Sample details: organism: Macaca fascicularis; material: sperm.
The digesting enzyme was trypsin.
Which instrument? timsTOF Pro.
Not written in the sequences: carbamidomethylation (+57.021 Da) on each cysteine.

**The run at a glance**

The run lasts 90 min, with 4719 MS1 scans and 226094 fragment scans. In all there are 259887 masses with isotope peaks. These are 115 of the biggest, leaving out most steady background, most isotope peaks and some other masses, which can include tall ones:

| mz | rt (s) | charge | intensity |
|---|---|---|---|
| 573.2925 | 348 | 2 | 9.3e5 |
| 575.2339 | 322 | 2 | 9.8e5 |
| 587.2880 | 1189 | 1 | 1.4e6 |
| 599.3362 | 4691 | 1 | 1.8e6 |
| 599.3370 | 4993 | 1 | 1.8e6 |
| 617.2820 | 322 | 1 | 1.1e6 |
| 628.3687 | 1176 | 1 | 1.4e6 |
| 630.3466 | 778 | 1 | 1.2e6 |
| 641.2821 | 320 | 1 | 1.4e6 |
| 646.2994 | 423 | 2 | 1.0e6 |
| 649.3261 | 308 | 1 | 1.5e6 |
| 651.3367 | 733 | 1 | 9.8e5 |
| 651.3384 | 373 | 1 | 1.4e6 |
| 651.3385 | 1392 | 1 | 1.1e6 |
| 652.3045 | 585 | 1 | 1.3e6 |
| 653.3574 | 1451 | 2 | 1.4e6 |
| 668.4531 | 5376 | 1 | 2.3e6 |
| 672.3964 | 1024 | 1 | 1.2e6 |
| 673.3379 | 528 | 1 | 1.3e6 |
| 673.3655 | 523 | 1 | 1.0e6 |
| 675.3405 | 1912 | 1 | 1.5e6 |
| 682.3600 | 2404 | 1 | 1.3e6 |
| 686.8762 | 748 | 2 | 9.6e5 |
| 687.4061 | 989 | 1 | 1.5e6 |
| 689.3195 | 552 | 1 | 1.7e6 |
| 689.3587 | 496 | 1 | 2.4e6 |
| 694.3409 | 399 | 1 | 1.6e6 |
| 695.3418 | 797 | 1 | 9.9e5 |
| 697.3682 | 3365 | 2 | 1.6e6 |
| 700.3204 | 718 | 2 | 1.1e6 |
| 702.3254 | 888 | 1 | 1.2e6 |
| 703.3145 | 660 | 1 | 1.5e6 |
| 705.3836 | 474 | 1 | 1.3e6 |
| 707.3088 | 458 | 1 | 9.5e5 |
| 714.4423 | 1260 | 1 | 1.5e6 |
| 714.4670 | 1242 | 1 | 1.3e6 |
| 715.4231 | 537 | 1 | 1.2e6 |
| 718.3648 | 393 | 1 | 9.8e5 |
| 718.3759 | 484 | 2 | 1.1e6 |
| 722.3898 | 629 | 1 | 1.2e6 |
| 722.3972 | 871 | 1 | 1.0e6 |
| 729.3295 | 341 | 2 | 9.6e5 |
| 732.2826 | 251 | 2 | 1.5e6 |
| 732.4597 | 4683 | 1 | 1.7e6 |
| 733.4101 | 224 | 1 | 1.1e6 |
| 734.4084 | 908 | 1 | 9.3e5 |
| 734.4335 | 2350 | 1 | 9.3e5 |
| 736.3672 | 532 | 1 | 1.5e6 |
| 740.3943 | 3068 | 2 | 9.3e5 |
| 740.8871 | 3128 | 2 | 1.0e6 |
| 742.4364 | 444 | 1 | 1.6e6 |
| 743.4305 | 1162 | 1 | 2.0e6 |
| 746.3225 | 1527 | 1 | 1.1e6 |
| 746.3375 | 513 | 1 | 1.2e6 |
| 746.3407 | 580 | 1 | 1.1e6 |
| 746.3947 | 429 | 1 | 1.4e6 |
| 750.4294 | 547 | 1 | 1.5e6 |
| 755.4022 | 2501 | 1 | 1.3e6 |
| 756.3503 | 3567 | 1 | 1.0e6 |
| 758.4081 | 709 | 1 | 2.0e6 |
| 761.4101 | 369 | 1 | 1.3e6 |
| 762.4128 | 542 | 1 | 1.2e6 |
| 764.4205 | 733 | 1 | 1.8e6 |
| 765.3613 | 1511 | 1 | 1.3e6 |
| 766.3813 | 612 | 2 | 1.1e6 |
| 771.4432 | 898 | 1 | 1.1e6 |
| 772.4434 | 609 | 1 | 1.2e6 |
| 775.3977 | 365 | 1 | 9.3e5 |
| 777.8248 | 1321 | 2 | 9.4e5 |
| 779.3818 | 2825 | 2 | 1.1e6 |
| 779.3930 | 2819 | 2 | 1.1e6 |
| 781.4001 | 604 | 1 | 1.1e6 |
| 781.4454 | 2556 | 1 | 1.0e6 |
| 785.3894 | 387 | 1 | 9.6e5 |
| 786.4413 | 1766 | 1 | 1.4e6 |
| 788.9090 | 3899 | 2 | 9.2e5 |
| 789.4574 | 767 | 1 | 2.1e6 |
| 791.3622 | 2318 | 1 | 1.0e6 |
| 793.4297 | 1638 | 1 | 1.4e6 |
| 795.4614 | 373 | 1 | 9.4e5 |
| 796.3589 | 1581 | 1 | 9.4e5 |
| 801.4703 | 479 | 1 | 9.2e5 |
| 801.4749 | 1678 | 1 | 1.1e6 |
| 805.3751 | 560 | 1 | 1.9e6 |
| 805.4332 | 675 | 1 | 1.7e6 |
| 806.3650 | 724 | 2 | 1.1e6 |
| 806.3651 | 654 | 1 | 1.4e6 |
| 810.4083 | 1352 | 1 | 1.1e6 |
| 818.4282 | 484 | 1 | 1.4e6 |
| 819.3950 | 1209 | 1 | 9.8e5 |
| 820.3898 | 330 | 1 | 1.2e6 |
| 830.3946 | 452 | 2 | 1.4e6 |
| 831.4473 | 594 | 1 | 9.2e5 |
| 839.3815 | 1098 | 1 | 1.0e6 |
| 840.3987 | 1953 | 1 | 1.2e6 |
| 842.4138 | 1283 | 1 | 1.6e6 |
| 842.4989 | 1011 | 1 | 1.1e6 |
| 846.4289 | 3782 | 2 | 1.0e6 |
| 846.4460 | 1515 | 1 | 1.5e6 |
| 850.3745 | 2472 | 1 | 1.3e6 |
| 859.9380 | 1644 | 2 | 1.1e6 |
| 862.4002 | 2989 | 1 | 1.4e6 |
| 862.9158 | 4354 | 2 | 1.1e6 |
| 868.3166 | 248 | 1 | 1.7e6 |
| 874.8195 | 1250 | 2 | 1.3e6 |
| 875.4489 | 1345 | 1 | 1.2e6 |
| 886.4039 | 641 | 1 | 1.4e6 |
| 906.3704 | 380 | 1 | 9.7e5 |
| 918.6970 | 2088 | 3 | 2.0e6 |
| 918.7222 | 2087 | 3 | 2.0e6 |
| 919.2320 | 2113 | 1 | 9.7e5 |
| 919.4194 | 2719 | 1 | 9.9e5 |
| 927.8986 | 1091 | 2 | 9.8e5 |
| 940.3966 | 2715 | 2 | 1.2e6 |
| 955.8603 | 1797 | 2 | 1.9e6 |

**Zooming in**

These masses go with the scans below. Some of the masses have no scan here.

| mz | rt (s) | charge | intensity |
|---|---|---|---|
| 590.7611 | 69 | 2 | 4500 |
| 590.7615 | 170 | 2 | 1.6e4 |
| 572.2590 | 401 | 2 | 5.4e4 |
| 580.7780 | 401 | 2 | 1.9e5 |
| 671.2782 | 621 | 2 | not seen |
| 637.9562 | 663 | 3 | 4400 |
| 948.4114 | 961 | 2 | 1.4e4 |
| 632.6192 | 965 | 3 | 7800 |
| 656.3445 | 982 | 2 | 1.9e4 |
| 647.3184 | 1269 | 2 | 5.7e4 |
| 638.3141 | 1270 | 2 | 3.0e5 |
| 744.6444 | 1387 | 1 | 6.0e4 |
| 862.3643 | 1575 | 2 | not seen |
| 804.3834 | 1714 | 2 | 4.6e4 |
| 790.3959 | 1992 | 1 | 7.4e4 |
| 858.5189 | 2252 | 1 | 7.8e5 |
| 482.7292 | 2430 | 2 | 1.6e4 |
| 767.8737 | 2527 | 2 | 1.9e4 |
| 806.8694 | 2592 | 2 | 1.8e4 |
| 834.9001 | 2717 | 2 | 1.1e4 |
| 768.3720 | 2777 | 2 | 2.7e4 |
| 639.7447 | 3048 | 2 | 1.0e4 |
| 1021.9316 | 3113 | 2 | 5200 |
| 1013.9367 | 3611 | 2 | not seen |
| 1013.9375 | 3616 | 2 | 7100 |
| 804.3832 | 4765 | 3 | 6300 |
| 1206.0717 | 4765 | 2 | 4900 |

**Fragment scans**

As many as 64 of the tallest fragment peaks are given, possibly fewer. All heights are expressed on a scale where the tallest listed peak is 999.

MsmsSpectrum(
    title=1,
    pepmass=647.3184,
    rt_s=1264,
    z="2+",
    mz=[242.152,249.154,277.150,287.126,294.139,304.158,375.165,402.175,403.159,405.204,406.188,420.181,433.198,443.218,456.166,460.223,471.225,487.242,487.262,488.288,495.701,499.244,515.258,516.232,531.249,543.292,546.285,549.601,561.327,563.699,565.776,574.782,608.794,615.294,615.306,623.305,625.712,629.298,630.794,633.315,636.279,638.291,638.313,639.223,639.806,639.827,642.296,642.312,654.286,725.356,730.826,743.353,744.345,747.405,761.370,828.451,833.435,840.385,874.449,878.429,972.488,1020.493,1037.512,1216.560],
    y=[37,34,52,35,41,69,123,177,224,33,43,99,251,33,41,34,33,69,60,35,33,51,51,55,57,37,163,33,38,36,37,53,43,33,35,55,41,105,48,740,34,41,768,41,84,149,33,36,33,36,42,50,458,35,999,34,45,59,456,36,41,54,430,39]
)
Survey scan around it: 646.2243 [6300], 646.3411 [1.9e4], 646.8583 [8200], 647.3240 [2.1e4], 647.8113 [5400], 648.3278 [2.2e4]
Top hit: QQYLQSIEER (prob. 0.99)
What each peak is:
* 249.154 = int. YL-CO
* 277.150 = int. YL
* 304.158 = y2
* 402.175 = b3-H2O
* 403.159 = b3-NH3
* 420.181 = b3
* 433.198 = y3
* 515.258 = b4-H2O
* 516.232 = b4-NH3
* 546.285 = y4
* 574.782 = y9-NH3 2+
* 615.306 = y5-H2O
* 633.315 = y5
* 638.313 = precursor-H2O 2+
* 743.353 = y6-H2O
* 744.345 = y6-NH3
* 761.370 = y6
* 874.449 = y7
* 1020.493 = y8-NH3
* 1037.512 = y8

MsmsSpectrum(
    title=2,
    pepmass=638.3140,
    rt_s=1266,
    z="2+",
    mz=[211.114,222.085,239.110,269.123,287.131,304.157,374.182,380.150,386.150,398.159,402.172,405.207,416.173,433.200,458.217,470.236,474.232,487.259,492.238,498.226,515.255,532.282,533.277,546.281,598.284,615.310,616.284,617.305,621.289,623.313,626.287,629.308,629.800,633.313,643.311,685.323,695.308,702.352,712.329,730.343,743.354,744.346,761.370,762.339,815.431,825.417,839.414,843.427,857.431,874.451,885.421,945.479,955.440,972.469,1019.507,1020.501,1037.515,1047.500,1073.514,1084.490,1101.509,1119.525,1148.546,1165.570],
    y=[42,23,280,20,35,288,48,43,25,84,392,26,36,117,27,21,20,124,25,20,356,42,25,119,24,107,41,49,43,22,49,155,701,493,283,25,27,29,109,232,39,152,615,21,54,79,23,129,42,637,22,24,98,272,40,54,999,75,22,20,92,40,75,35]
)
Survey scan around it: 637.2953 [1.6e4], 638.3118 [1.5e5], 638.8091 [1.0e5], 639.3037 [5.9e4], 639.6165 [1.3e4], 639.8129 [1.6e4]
Top hit: no confident match

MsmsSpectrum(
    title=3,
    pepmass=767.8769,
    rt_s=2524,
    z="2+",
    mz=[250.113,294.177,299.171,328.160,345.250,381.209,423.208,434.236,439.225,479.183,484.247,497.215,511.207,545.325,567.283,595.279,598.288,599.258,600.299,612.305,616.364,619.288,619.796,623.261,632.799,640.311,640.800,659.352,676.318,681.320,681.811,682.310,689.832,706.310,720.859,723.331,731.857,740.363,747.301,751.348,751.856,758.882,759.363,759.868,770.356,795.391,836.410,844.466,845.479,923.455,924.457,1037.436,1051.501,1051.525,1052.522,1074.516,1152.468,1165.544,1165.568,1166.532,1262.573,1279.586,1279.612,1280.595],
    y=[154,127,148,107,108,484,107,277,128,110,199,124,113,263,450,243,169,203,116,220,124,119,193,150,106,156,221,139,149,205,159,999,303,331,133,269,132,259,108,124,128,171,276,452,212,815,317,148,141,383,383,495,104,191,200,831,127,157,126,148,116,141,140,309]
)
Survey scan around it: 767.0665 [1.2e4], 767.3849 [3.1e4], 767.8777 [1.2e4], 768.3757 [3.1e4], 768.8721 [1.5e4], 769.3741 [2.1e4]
Top hit: GVVNNQQIDWSFK (prob. 0.99)
What each peak is:
* 294.177 = y2
* 328.160 = int. VNN
* 381.209 = y3
* 484.247 = b5
* 567.283 = y4
* 595.279 = b6-NH3
* 612.305 = b6
* 640.311 = y10 2+
* 681.320 = y11-NH3 2+
* 682.310 = y5
* 689.832 = y11 2+
* 723.331 = b7-NH3
* 740.363 = b7
* 758.882 = precursor-H2O 2+
* 759.363 = precursor-NH3 2+
* 759.868 = precursor-NH3 2+ M+1
* 795.391 = y6
* 836.410 = b8-NH3
* 923.455 = y7
* 924.457 = y7 M+1
* 1051.525 = y8
* 1052.522 = y8 M+1
* 1165.568 = y9
* 1262.573 = y10-NH3
* 1279.612 = y10

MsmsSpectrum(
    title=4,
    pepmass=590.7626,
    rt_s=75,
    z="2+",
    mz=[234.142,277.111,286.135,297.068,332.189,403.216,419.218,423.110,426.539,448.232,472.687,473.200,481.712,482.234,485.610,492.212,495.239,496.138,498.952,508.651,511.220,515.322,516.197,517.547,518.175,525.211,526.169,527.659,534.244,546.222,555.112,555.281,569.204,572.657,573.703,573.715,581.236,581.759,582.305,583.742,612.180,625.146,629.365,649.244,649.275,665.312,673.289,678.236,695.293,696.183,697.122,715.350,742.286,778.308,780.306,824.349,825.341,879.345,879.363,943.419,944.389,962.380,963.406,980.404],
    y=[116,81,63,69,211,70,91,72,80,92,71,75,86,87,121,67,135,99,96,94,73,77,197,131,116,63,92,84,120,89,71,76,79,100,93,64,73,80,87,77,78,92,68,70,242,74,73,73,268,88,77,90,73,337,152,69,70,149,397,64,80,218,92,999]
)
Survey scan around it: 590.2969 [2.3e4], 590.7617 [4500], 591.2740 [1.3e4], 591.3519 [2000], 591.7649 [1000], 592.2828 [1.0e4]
Top hit: TVTTEDDSGQK (prob. 0.99)
What each peak is:
* 332.189 = y3
* 403.216 = b4
* 419.218 = y4
* 481.712 = y9-H2O 2+
* 534.244 = y5
* 581.759 = precursor-H2O 2+
* 649.275 = y6
* 778.308 = y7
* 879.363 = y8
* 962.380 = y9-H2O
* 963.406 = y9-NH3
* 980.404 = y9

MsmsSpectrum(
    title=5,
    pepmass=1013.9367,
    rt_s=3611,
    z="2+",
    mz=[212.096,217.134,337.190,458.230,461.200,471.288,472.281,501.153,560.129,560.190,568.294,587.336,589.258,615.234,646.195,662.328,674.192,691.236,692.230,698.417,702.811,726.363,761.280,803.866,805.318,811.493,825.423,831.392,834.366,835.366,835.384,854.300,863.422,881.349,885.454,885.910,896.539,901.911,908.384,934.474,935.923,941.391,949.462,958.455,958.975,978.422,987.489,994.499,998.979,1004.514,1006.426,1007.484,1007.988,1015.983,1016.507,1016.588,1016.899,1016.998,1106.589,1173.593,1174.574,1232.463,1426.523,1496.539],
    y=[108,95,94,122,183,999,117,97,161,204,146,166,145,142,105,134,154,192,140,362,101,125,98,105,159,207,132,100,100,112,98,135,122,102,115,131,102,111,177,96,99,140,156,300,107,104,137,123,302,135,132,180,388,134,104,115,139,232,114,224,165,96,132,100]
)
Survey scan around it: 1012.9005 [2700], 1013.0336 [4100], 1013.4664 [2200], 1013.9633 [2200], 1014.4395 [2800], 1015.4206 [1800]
Top hit: PNMCGMYCSDLLNPNLK (prob. 0.85)
What each peak is:
* 471.288 = y4
* 560.190 = b5
* 568.294 = y5-NH3
* 674.192 = b6-NH3
* 691.236 = b6
* 698.417 = y6
* 811.493 = y7
* 834.366 = y14-NH3 2+
* 854.300 = b7
* 908.384 = y15 2+
* 1173.593 = y10

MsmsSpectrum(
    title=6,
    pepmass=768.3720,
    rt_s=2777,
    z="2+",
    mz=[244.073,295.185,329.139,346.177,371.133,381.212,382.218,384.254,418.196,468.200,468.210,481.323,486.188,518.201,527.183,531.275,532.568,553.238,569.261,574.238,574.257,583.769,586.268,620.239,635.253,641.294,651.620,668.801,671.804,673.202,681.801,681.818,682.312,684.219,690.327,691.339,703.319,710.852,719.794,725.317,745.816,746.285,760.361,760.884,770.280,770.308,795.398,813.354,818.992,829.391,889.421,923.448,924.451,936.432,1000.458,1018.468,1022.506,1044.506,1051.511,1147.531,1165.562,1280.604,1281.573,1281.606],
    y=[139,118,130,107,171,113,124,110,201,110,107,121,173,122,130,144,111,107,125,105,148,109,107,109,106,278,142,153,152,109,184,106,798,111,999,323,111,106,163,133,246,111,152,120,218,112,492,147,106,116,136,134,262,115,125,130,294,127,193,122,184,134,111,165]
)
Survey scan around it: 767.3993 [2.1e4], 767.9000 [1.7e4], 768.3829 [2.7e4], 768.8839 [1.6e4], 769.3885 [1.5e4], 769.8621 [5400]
Against scan 3, the neutral mass is about 0.99 Da heavier. Recurring here: scan 3's y3, y5, y6, y7, y8 and y9. Moved by the same mass, divided by the ion's charge: that scan's y10 to 1280.604, y11 2+ to 690.327.
Top hit: GVVN[Deamidated]NQQIDWSFK (prob. 0.80); GVVNN[Deamidated]QQIDWSFK (prob. 0.15)
The doubt is over which residue is modified.
What each peak is (first sequence):
* 381.212 = y3
* 468.210 = b5-NH3
* 486.188 = int. N[Deamidated]NQQ
* 681.818 = y11-NH3 2+
* 682.312 = y5
* 690.327 = y11 2+
* 795.398 = y6
* 923.448 = y7
* 1051.511 = y8
* 1147.531 = y9-H2O
* 1165.562 = y9
* 1280.604 = y10
* 1281.606 = y10 M+1

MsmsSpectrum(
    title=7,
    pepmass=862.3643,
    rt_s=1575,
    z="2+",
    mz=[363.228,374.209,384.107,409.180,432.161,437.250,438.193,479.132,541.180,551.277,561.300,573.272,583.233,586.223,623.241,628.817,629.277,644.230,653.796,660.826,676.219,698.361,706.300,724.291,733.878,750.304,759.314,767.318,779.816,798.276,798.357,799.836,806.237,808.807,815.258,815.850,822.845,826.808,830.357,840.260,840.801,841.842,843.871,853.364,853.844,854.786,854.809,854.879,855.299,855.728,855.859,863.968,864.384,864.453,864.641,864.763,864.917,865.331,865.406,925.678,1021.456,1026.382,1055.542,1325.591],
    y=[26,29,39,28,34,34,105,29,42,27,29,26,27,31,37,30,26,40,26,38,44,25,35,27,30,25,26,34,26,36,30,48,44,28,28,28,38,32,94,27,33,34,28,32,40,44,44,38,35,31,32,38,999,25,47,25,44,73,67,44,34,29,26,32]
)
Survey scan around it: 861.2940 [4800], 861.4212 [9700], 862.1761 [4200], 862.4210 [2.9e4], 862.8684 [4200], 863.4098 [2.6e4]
Top hit: CQDHQELDFISGM[Oxidation]K (prob. 0.60)
What each peak is:
* 438.193 = y4
* 541.180 = b4
* 551.277 = y5
* 660.826 = y11 2+
* 698.361 = y6
* 798.276 = b6
* 853.364 = precursor-H2O 2+
* 853.844 = precursor-NH3 2+
* 1026.382 = b8

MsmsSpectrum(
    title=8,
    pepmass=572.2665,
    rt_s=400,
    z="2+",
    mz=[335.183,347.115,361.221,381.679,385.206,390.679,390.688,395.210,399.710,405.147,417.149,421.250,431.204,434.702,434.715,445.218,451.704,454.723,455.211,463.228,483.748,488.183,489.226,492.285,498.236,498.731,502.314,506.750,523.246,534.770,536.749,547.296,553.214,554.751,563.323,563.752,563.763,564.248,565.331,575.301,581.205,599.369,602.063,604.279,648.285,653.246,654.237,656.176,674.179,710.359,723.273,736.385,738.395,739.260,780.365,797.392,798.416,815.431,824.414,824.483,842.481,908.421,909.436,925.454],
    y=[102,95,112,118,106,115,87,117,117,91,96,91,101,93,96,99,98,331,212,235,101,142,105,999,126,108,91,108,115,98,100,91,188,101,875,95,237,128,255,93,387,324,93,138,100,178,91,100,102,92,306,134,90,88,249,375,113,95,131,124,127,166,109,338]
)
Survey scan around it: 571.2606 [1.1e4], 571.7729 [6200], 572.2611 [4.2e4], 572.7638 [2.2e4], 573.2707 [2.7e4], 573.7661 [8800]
Top hit: SMQN[Ammonia-loss]HAAVFR (prob. 0.70)
What each peak is:
* 390.688 = y7-NH3 2+
* 421.250 = y3
* 463.228 = y8 2+
* 492.285 = y4
* 553.214 = a5
* 563.323 = y5
* 563.752 = precursor-NH3 2+
* 564.248 = precursor-NH3 2+ M+1
* 581.205 = b5
* 723.273 = b7
* 780.365 = y7-NH3
* 797.392 = y7
* 908.421 = y8-NH3
* 925.454 = y8

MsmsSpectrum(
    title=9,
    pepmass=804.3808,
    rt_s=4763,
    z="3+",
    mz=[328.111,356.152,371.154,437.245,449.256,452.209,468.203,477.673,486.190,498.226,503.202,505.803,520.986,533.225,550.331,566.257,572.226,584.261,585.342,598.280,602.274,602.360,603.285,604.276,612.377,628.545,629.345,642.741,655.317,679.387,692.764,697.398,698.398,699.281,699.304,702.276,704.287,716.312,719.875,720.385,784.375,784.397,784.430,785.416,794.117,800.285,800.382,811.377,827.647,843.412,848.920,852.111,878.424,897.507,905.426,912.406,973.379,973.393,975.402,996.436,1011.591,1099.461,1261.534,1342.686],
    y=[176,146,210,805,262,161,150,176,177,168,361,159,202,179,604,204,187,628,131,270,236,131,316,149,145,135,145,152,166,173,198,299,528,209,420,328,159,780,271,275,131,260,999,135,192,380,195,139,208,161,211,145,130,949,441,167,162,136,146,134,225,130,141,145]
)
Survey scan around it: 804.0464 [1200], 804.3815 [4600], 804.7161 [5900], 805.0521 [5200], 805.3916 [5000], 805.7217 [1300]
Top hit: ATENSVNPCPDDTLISFLPLAH (prob. 0.90)
What each peak is:
* 328.111 = int. PDD
* 437.245 = y4
* 449.256 = y8 2+
* 486.190 = b5-NH3
* 503.202 = b5
* 505.803 = y9 2+
* 550.331 = y5
* 584.261 = b6-H2O
* 602.274 = b6
* 697.398 = y6
* 699.304 = b7-NH3
* 716.312 = b7
* 719.875 = y13 2+
* 784.430 = y7
* 897.507 = y8
* 905.426 = y16 2+
* 973.393 = b9

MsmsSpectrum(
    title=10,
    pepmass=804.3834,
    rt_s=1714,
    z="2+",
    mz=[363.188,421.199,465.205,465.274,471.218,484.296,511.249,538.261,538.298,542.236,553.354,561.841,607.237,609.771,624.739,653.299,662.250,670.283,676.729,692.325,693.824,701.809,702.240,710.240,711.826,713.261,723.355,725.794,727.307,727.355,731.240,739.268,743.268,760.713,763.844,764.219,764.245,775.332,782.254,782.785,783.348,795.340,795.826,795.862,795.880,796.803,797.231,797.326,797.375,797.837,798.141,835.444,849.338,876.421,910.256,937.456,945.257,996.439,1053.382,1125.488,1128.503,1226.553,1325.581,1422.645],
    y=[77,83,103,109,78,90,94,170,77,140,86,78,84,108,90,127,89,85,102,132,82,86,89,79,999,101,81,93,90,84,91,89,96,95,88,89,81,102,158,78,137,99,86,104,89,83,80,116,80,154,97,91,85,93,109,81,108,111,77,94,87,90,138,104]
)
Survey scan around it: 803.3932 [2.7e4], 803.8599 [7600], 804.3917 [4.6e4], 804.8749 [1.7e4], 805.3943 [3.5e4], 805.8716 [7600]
Top hit: GKPTVEDLEEFSEK (prob. 0.80)
What each peak is:
* 363.188 = y3
* 465.274 = b5-H2O
* 542.236 = int. PTVED
* 711.826 = y12 2+
* 727.355 = b7
* 795.880 = precursor-NH3 2+
* 996.439 = y8
* 1125.488 = y9
* 1325.581 = y11
* 1422.645 = y12

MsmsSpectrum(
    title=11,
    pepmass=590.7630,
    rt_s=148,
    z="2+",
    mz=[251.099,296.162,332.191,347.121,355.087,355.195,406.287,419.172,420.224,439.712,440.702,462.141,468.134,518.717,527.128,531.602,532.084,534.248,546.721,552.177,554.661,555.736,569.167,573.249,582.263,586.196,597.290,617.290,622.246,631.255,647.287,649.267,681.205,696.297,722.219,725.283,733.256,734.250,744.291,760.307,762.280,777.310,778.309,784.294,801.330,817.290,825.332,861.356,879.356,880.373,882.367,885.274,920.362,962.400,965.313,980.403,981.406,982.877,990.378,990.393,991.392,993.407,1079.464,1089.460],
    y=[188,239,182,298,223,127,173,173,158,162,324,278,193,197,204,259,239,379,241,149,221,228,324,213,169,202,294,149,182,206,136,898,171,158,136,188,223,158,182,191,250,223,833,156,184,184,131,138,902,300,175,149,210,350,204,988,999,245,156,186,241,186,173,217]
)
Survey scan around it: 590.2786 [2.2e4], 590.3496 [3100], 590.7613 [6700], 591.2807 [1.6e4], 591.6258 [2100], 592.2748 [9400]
Same precursor as scan 4. The peaks in common include scan 4's y3, y5, y6, y7, y8 and y9.
Top hit: TVTTEDDSGQK (prob. 0.99)
What each peak is:
* 332.191 = y3
* 534.248 = y5
* 582.263 = precursor-NH3 2+
* 631.255 = y6-H2O
* 647.287 = b6
* 649.267 = y6
* 744.291 = b7-H2O
* 760.307 = y7-H2O
* 778.309 = y7
* 861.356 = y8-H2O
* 879.356 = y8
* 962.400 = y9-H2O
* 980.403 = y9
* 981.406 = y9 M+1
* 1079.464 = y10

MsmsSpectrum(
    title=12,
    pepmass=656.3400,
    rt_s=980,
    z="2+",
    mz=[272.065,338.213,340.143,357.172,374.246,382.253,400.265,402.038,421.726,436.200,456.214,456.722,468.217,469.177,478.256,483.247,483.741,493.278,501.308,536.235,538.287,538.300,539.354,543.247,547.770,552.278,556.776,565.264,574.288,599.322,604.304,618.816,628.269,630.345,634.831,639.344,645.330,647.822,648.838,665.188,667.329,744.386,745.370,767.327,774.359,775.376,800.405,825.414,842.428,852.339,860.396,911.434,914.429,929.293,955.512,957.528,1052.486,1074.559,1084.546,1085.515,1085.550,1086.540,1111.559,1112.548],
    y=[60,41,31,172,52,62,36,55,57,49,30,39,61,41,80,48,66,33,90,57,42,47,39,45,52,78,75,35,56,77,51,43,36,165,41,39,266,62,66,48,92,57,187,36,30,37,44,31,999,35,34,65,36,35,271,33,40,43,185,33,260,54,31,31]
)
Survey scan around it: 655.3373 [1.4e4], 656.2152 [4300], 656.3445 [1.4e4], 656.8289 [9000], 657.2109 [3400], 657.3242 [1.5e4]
Top hit: NLELPDETKPR (prob. 0.99)
What each peak is:
* 340.143 = b3-NH3
* 357.172 = b3
* 382.253 = y3-H2O
* 400.265 = y3
* 421.726 = y7 2+
* 478.256 = y8 2+
* 501.308 = y4
* 599.322 = y10 2+
* 630.345 = y5
* 647.822 = precursor-NH3 2+
* 745.370 = y6
* 825.414 = y7-NH3
* 842.428 = y7
* 955.512 = y8
* 1084.546 = y9
Apparently also in the isolation window: SISIHEPQCLK/2 at m/z 656.33, with b5 538.287, y5 645.330, b6 667.329, y7 911.434

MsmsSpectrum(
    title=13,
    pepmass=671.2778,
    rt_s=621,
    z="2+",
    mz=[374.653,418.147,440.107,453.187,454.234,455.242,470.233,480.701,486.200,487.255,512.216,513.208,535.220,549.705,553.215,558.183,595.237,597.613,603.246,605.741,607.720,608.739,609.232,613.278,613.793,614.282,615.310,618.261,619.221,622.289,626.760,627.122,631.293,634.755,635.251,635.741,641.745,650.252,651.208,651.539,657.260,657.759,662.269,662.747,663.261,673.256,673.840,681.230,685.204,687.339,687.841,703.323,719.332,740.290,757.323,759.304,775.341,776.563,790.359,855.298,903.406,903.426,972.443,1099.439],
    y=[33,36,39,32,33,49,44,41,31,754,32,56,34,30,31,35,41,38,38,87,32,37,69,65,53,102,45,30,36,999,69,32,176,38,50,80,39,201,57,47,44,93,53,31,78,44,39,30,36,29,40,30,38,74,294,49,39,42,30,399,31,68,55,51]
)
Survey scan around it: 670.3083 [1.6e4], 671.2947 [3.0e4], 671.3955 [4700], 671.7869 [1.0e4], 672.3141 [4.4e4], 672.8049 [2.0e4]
Top hit: RDS[Phospho]LGMDPQSR (prob. 0.98)
What each peak is:
* 454.234 = b4-H3PO4
* 470.233 = y4-NH3
* 487.255 = y4
* 609.232 = b5
* 622.289 = precursor-H3PO4 2+
* 662.269 = precursor-H2O 2+
* 757.323 = b7-H3PO4
* 790.359 = y7
* 855.298 = b7
* 903.426 = y8
* 972.443 = y9-H3PO4

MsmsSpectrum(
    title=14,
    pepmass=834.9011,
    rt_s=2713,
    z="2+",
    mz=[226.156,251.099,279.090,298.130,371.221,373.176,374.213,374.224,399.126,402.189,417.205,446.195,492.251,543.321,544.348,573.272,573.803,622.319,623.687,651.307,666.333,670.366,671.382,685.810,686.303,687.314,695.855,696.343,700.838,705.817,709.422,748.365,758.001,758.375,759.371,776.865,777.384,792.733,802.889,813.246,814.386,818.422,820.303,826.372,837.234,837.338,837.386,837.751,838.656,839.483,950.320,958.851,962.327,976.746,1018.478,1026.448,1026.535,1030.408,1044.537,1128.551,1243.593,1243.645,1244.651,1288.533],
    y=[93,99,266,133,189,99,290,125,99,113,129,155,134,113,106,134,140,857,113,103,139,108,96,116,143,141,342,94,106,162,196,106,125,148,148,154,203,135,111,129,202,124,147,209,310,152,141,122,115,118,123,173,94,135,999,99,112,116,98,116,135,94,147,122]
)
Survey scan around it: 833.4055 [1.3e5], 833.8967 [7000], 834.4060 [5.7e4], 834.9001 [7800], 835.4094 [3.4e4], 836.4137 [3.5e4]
Top hit: DYFPKPYPNTEAAR (prob. 0.99)
What each peak is:
* 251.099 = a2
* 573.803 = y10 2+
* 622.319 = y11 2+
* 651.307 = b5
* 695.855 = y12 2+
* 748.365 = b6
* 758.375 = y7
* 777.384 = y13 2+
* 826.372 = precursor-NH3 2+
* 1018.478 = y9
* 1128.551 = y10-H2O
* 1243.645 = y11

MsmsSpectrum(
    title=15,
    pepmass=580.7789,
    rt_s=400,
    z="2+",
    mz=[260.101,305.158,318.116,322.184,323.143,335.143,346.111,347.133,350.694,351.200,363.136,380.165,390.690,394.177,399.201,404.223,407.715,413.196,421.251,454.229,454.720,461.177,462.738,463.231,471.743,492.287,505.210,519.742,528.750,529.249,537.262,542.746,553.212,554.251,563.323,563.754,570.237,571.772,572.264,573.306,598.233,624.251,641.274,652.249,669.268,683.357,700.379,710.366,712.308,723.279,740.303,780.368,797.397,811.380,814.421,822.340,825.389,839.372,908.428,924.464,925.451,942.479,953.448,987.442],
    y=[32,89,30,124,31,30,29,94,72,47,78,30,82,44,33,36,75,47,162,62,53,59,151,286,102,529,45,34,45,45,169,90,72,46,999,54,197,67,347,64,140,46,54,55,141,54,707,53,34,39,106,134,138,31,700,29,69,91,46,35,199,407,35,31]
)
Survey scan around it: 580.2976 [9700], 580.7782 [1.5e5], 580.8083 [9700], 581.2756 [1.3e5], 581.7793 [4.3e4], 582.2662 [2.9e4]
Top hit: SMQNHAAVFR (prob. 0.99)
What each peak is:
* 260.101 = int. MQ
* 305.158 = y2-NH3
* 322.184 = y2
* 323.143 = int. NHA
* 347.133 = b3
* 350.694 = y6 2+
* 380.165 = int. QNH
* 394.177 = int. NHAA
* 399.201 = y7-NH3 2+
* 404.223 = y3-NH3
* 407.715 = y7 2+
* 421.251 = y3
* 461.177 = b4
* 463.231 = y8-NH3 2+
* 471.743 = y8 2+
* 492.287 = y4
* 528.750 = y9-NH3 2+
* 529.249 = y9-NH3 2+ M+1
* 537.262 = y9 2+
* 563.323 = y5
* 570.237 = a5
* 571.772 = precursor-H2O 2+
* 572.264 = precursor-NH3 2+
* 598.233 = b5
* 641.274 = a6
* 652.249 = b6-NH3
* 669.268 = b6
* 683.357 = y6-NH3
* 700.379 = y6
* 712.308 = a7
* 723.279 = b7-NH3
* 740.303 = b7
* 797.397 = y7-NH3
* 811.380 = a8
* 814.421 = y7
* 822.340 = b8-NH3
* 839.372 = b8
* 925.451 = y8-NH3
* 942.479 = y8

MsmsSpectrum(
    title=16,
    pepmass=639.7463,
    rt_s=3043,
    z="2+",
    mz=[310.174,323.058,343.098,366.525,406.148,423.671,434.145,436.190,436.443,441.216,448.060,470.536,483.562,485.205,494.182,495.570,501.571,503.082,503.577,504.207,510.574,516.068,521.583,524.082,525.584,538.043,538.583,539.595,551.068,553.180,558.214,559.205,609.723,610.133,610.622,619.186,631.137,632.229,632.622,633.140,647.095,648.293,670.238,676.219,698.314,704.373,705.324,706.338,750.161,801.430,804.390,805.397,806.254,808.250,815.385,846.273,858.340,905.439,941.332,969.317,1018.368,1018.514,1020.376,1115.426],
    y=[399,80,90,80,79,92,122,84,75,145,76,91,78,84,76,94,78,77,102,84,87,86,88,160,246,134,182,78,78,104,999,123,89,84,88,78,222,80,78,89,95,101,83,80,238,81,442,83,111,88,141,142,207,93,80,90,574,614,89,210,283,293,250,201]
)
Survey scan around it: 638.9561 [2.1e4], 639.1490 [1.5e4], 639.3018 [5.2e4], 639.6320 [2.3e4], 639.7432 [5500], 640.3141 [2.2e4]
Top hit: YPCCLCDYK (prob. 0.99)
What each peak is:
* 310.174 = y2
* 434.145 = int. CCL
* 558.214 = y8 2+
* 698.314 = y5
* 806.254 = int. PCCLCD
* 858.340 = y6
* 969.317 = b7
* 1018.368 = y7
* 1115.426 = y8

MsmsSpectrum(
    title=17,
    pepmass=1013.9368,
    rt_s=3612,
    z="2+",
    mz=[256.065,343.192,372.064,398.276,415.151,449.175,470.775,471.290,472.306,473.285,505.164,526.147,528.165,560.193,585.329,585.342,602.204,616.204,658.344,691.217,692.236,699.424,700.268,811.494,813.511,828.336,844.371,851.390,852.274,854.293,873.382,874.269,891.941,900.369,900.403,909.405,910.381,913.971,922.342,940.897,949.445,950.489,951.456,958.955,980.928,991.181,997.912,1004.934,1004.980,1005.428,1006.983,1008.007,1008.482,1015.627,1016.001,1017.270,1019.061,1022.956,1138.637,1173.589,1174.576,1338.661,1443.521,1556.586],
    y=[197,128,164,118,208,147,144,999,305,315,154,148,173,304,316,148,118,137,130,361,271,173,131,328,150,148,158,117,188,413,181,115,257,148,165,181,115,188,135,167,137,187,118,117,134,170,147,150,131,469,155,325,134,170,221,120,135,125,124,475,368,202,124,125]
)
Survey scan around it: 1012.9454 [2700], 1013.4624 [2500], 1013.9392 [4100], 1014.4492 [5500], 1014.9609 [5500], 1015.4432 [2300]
Same precursor as scan 5 and at about the same time. The peaks in common include that scan's b5, b7, y4, y7 and y10.
Top hit: PNMCGMYCSDLLNPNLK (prob. 0.60)
What each peak is:
* 471.290 = y4
* 560.193 = b5
* 585.329 = y5
* 691.217 = b6
* 811.494 = y7
* 854.293 = b7
* 1004.934 = precursor-H2O 2+
* 1005.428 = precursor-NH3 2+
* 1173.589 = y10
* 1556.586 = b13

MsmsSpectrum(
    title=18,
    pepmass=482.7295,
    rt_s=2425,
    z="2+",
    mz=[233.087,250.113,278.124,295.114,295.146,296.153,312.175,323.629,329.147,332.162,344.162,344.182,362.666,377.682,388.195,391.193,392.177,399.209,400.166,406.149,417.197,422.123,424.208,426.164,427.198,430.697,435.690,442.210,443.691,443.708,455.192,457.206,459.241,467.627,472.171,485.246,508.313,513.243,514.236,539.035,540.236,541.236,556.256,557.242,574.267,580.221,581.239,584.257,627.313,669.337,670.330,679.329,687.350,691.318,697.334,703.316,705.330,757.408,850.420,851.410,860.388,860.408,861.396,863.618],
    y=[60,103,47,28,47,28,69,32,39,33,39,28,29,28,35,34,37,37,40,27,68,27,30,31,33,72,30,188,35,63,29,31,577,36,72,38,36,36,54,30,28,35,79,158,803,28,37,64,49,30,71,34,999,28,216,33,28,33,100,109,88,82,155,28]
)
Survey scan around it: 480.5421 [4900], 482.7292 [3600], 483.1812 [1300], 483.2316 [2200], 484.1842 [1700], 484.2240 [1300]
Top hit: NYLDFHR (prob. 0.99)
What each peak is:
* 250.113 = a2
* 295.146 = y2-NH3
* 312.175 = y2
* 344.182 = y5 2+
* 391.193 = b3
* 392.177 = int. YLD
* 417.197 = y6-NH3 2+
* 442.210 = y3-NH3
* 459.241 = y3
* 513.243 = int. LDFH
* 556.256 = y4-H2O
* 557.242 = y4-NH3
* 574.267 = y4
* 669.337 = y5-H2O
* 670.330 = y5-NH3
* 687.350 = y5

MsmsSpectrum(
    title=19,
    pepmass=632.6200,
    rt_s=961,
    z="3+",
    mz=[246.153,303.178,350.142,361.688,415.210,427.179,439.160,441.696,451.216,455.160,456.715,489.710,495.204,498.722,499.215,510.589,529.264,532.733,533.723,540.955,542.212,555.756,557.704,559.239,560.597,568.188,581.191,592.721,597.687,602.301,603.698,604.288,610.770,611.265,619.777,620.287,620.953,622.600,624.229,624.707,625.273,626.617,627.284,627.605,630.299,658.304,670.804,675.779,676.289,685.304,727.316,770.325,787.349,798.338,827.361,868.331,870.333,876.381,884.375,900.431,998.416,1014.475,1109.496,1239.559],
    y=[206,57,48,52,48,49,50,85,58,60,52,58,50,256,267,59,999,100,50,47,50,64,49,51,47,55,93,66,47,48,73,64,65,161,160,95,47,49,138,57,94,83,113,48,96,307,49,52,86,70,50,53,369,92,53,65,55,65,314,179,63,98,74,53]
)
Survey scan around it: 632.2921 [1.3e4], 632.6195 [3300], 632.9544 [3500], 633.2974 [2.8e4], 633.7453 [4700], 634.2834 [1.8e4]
Top hit: KPMSWHDNLEEPADAR (prob. 0.99)
What each peak is:
* 246.153 = y2
* 427.179 = int. EEPA
* 441.696 = b7 2+
* 489.710 = b8-H2O 2+
* 498.722 = b8 2+
* 529.264 = y5
* 542.212 = int. MSWH
* 602.301 = a5
* 610.770 = b10-H2O 2+
* 611.265 = b10-NH3 2+
* 619.777 = b10 2+
* 625.273 = y11-NH3 2+
* 626.617 = precursor-H2O 3+
* 630.299 = b5
* 658.304 = y6
* 675.779 = b11-NH3 2+
* 770.325 = y7-NH3
* 787.349 = y7
* 884.375 = y15 2+
* 900.431 = y8
* 1014.475 = y9
* 1109.496 = b9

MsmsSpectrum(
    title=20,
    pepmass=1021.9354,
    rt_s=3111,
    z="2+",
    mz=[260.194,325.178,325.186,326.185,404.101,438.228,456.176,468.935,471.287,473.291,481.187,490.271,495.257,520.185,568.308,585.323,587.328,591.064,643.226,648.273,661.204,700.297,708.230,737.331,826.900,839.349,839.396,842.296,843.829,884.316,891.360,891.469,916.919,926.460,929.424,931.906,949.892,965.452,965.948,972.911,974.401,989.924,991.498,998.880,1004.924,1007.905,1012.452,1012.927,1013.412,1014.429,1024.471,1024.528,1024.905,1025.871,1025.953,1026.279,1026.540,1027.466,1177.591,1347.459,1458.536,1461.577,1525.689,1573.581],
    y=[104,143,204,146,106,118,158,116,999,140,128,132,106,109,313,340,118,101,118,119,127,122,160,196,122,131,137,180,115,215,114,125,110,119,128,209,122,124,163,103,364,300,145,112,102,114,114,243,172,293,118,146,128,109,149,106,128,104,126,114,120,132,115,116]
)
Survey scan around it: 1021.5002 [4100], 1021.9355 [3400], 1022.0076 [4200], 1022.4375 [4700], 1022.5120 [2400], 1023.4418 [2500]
Top hit: PNMCGM[Oxidation]YCSDLLNPNLK (prob. 0.20); PNM[Oxidation]CGMYCSDLLNPNLK (prob. 0.15)
The doubt is over which residue is modified.
What each peak is (first sequence):
* 260.194 = y2
* 471.287 = y4
* 568.308 = y5-NH3
* 1012.927 = precursor-H2O 2+
* 1013.412 = precursor-NH3 2+
* 1458.536 = b12

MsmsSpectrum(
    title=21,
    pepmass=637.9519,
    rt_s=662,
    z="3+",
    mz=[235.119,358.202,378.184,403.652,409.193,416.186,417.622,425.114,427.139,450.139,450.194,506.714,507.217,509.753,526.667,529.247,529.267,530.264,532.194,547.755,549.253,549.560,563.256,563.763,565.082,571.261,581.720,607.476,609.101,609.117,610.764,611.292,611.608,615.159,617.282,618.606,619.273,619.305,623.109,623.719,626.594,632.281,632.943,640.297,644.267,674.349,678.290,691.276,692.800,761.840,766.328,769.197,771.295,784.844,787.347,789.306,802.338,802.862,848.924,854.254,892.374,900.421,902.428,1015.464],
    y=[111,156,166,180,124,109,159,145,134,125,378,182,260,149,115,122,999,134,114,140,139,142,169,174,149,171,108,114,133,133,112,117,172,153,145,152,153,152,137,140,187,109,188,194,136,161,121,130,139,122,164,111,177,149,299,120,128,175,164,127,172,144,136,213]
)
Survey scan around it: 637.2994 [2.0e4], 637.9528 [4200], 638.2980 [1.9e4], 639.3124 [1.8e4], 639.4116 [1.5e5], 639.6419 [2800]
Compared with scan 19, the neutral mass is about 16.00 Da heavier. Shared peaks include that scan's y5 and y7. Moved by the same mass, divided by the ion's charge: scan 19's b8 2+ to 506.714, y15 2+ to 892.374.
Top hit: KPM[Oxidation]SWHDNLEEPADAR (prob. 0.90)
What each peak is:
* 506.714 = b8 2+
* 529.267 = y5
* 563.256 = b9 2+
* 632.281 = precursor-NH3 3+
* 640.297 = y6-H2O
* 766.328 = b6-NH3
* 787.347 = y7
* 892.374 = y15 2+

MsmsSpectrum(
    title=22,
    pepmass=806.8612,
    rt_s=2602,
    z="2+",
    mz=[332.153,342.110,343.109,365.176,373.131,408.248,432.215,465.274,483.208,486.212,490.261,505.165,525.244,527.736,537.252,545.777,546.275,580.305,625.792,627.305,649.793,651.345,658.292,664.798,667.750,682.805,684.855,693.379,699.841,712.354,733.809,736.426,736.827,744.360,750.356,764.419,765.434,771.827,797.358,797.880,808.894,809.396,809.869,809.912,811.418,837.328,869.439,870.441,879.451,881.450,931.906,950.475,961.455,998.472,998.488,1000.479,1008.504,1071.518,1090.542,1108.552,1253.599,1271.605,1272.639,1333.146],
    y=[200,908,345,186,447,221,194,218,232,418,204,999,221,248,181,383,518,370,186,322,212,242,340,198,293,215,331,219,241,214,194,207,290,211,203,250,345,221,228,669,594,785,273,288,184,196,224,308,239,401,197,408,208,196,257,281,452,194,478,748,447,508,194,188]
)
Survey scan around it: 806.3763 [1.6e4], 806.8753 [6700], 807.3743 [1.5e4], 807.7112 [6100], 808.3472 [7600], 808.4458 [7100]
Top hit: IHEISLADAGTYYC (prob. 0.90)
What each peak is:
* 342.110 = y2
* 505.165 = y3
* 545.777 = b11-H2O 2+
* 546.275 = b11-H2O 2+ M+1
* 580.305 = b5
* 627.305 = b12-H2O 2+
* 693.379 = b6
* 736.426 = a7
* 764.419 = b7
* 879.451 = b8
* 950.475 = b9
* 1090.542 = b11-H2O
* 1108.552 = b11
* 1253.599 = b12-H2O
* 1271.605 = b12

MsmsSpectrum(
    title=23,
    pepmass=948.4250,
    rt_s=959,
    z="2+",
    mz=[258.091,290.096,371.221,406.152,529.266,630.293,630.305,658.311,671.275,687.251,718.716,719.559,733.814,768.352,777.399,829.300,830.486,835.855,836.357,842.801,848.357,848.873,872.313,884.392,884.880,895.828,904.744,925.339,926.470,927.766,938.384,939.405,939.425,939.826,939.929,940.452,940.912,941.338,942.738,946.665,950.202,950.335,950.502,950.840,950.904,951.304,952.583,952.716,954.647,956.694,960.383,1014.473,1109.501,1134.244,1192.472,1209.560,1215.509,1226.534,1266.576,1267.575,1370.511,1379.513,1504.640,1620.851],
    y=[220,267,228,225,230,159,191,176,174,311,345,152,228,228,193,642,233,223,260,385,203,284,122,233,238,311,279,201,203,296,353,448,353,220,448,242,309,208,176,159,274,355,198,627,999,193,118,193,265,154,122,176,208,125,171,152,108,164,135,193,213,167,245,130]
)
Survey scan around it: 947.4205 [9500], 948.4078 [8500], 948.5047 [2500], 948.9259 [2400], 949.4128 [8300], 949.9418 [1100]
Same neutral mass as scan 19, at another charge and at about the same time. Shared peaks include that scan's b5, b9, y5, y6, y9 and y15 2+.
Top hit: KPMSWHDNLEEPADAR (prob. 0.98)
What each peak is:
* 529.266 = y5
* 630.305 = b5
* 658.311 = y6
* 768.352 = b13 2+
* 835.855 = y14 2+
* 836.357 = y14 2+ M+1
* 884.392 = y15 2+
* 939.425 = precursor-H2O 2+
* 939.929 = precursor-NH3 2+
* 1014.473 = y9
* 1109.501 = b9
* 1266.576 = y11
* 1267.575 = y11 M+1

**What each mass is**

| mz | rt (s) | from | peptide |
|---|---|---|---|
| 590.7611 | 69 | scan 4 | TVTTEDDSGQK |
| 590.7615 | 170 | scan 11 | TVTTEDDSGQK |
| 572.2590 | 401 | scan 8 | SMQN[Ammonia-loss]HAAVFR (uncertain) |
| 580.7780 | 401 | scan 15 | SMQNHAAVFR |
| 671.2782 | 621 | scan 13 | RDS[Phospho]LGMDPQSR |
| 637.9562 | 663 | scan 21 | KPM[Oxidation]SWHDNLEEPADAR |
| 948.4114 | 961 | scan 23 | KPMSWHDNLEEPADAR |
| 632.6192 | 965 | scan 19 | KPMSWHDNLEEPADAR |
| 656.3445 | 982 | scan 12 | NLELPDETKPR |
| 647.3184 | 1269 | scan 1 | QQYLQSIEER |
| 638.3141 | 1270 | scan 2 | unlabelled |
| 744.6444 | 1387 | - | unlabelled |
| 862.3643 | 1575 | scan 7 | CQDHQELDFISGM[Oxidation]K (uncertain) |
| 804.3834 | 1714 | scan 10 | GKPTVEDLEEFSEK (uncertain) |
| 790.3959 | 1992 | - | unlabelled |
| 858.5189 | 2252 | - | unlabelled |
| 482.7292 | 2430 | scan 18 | NYLDFHR |
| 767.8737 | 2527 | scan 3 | GVVNNQQIDWSFK |
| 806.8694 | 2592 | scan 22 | IHEISLADAGTYYC |
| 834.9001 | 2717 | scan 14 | DYFPKPYPNTEAAR |
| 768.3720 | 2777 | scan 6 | GVVN[Deamidated]NQQIDWSFK (site uncertain) |
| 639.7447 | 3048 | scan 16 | YPCCLCDYK |
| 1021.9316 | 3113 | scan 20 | PNMCGM[Oxidation]YCSDLLNPNLK (only a guess) |
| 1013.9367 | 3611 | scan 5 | PNMCGMYCSDLLNPNLK |
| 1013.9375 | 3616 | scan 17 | PNMCGMYCSDLLNPNLK (uncertain) |
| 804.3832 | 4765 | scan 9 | ATENSVNPCPDDTLISFLPLAH |
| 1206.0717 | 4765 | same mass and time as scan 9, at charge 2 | ATENSVNPCPDDTLISFLPLAH |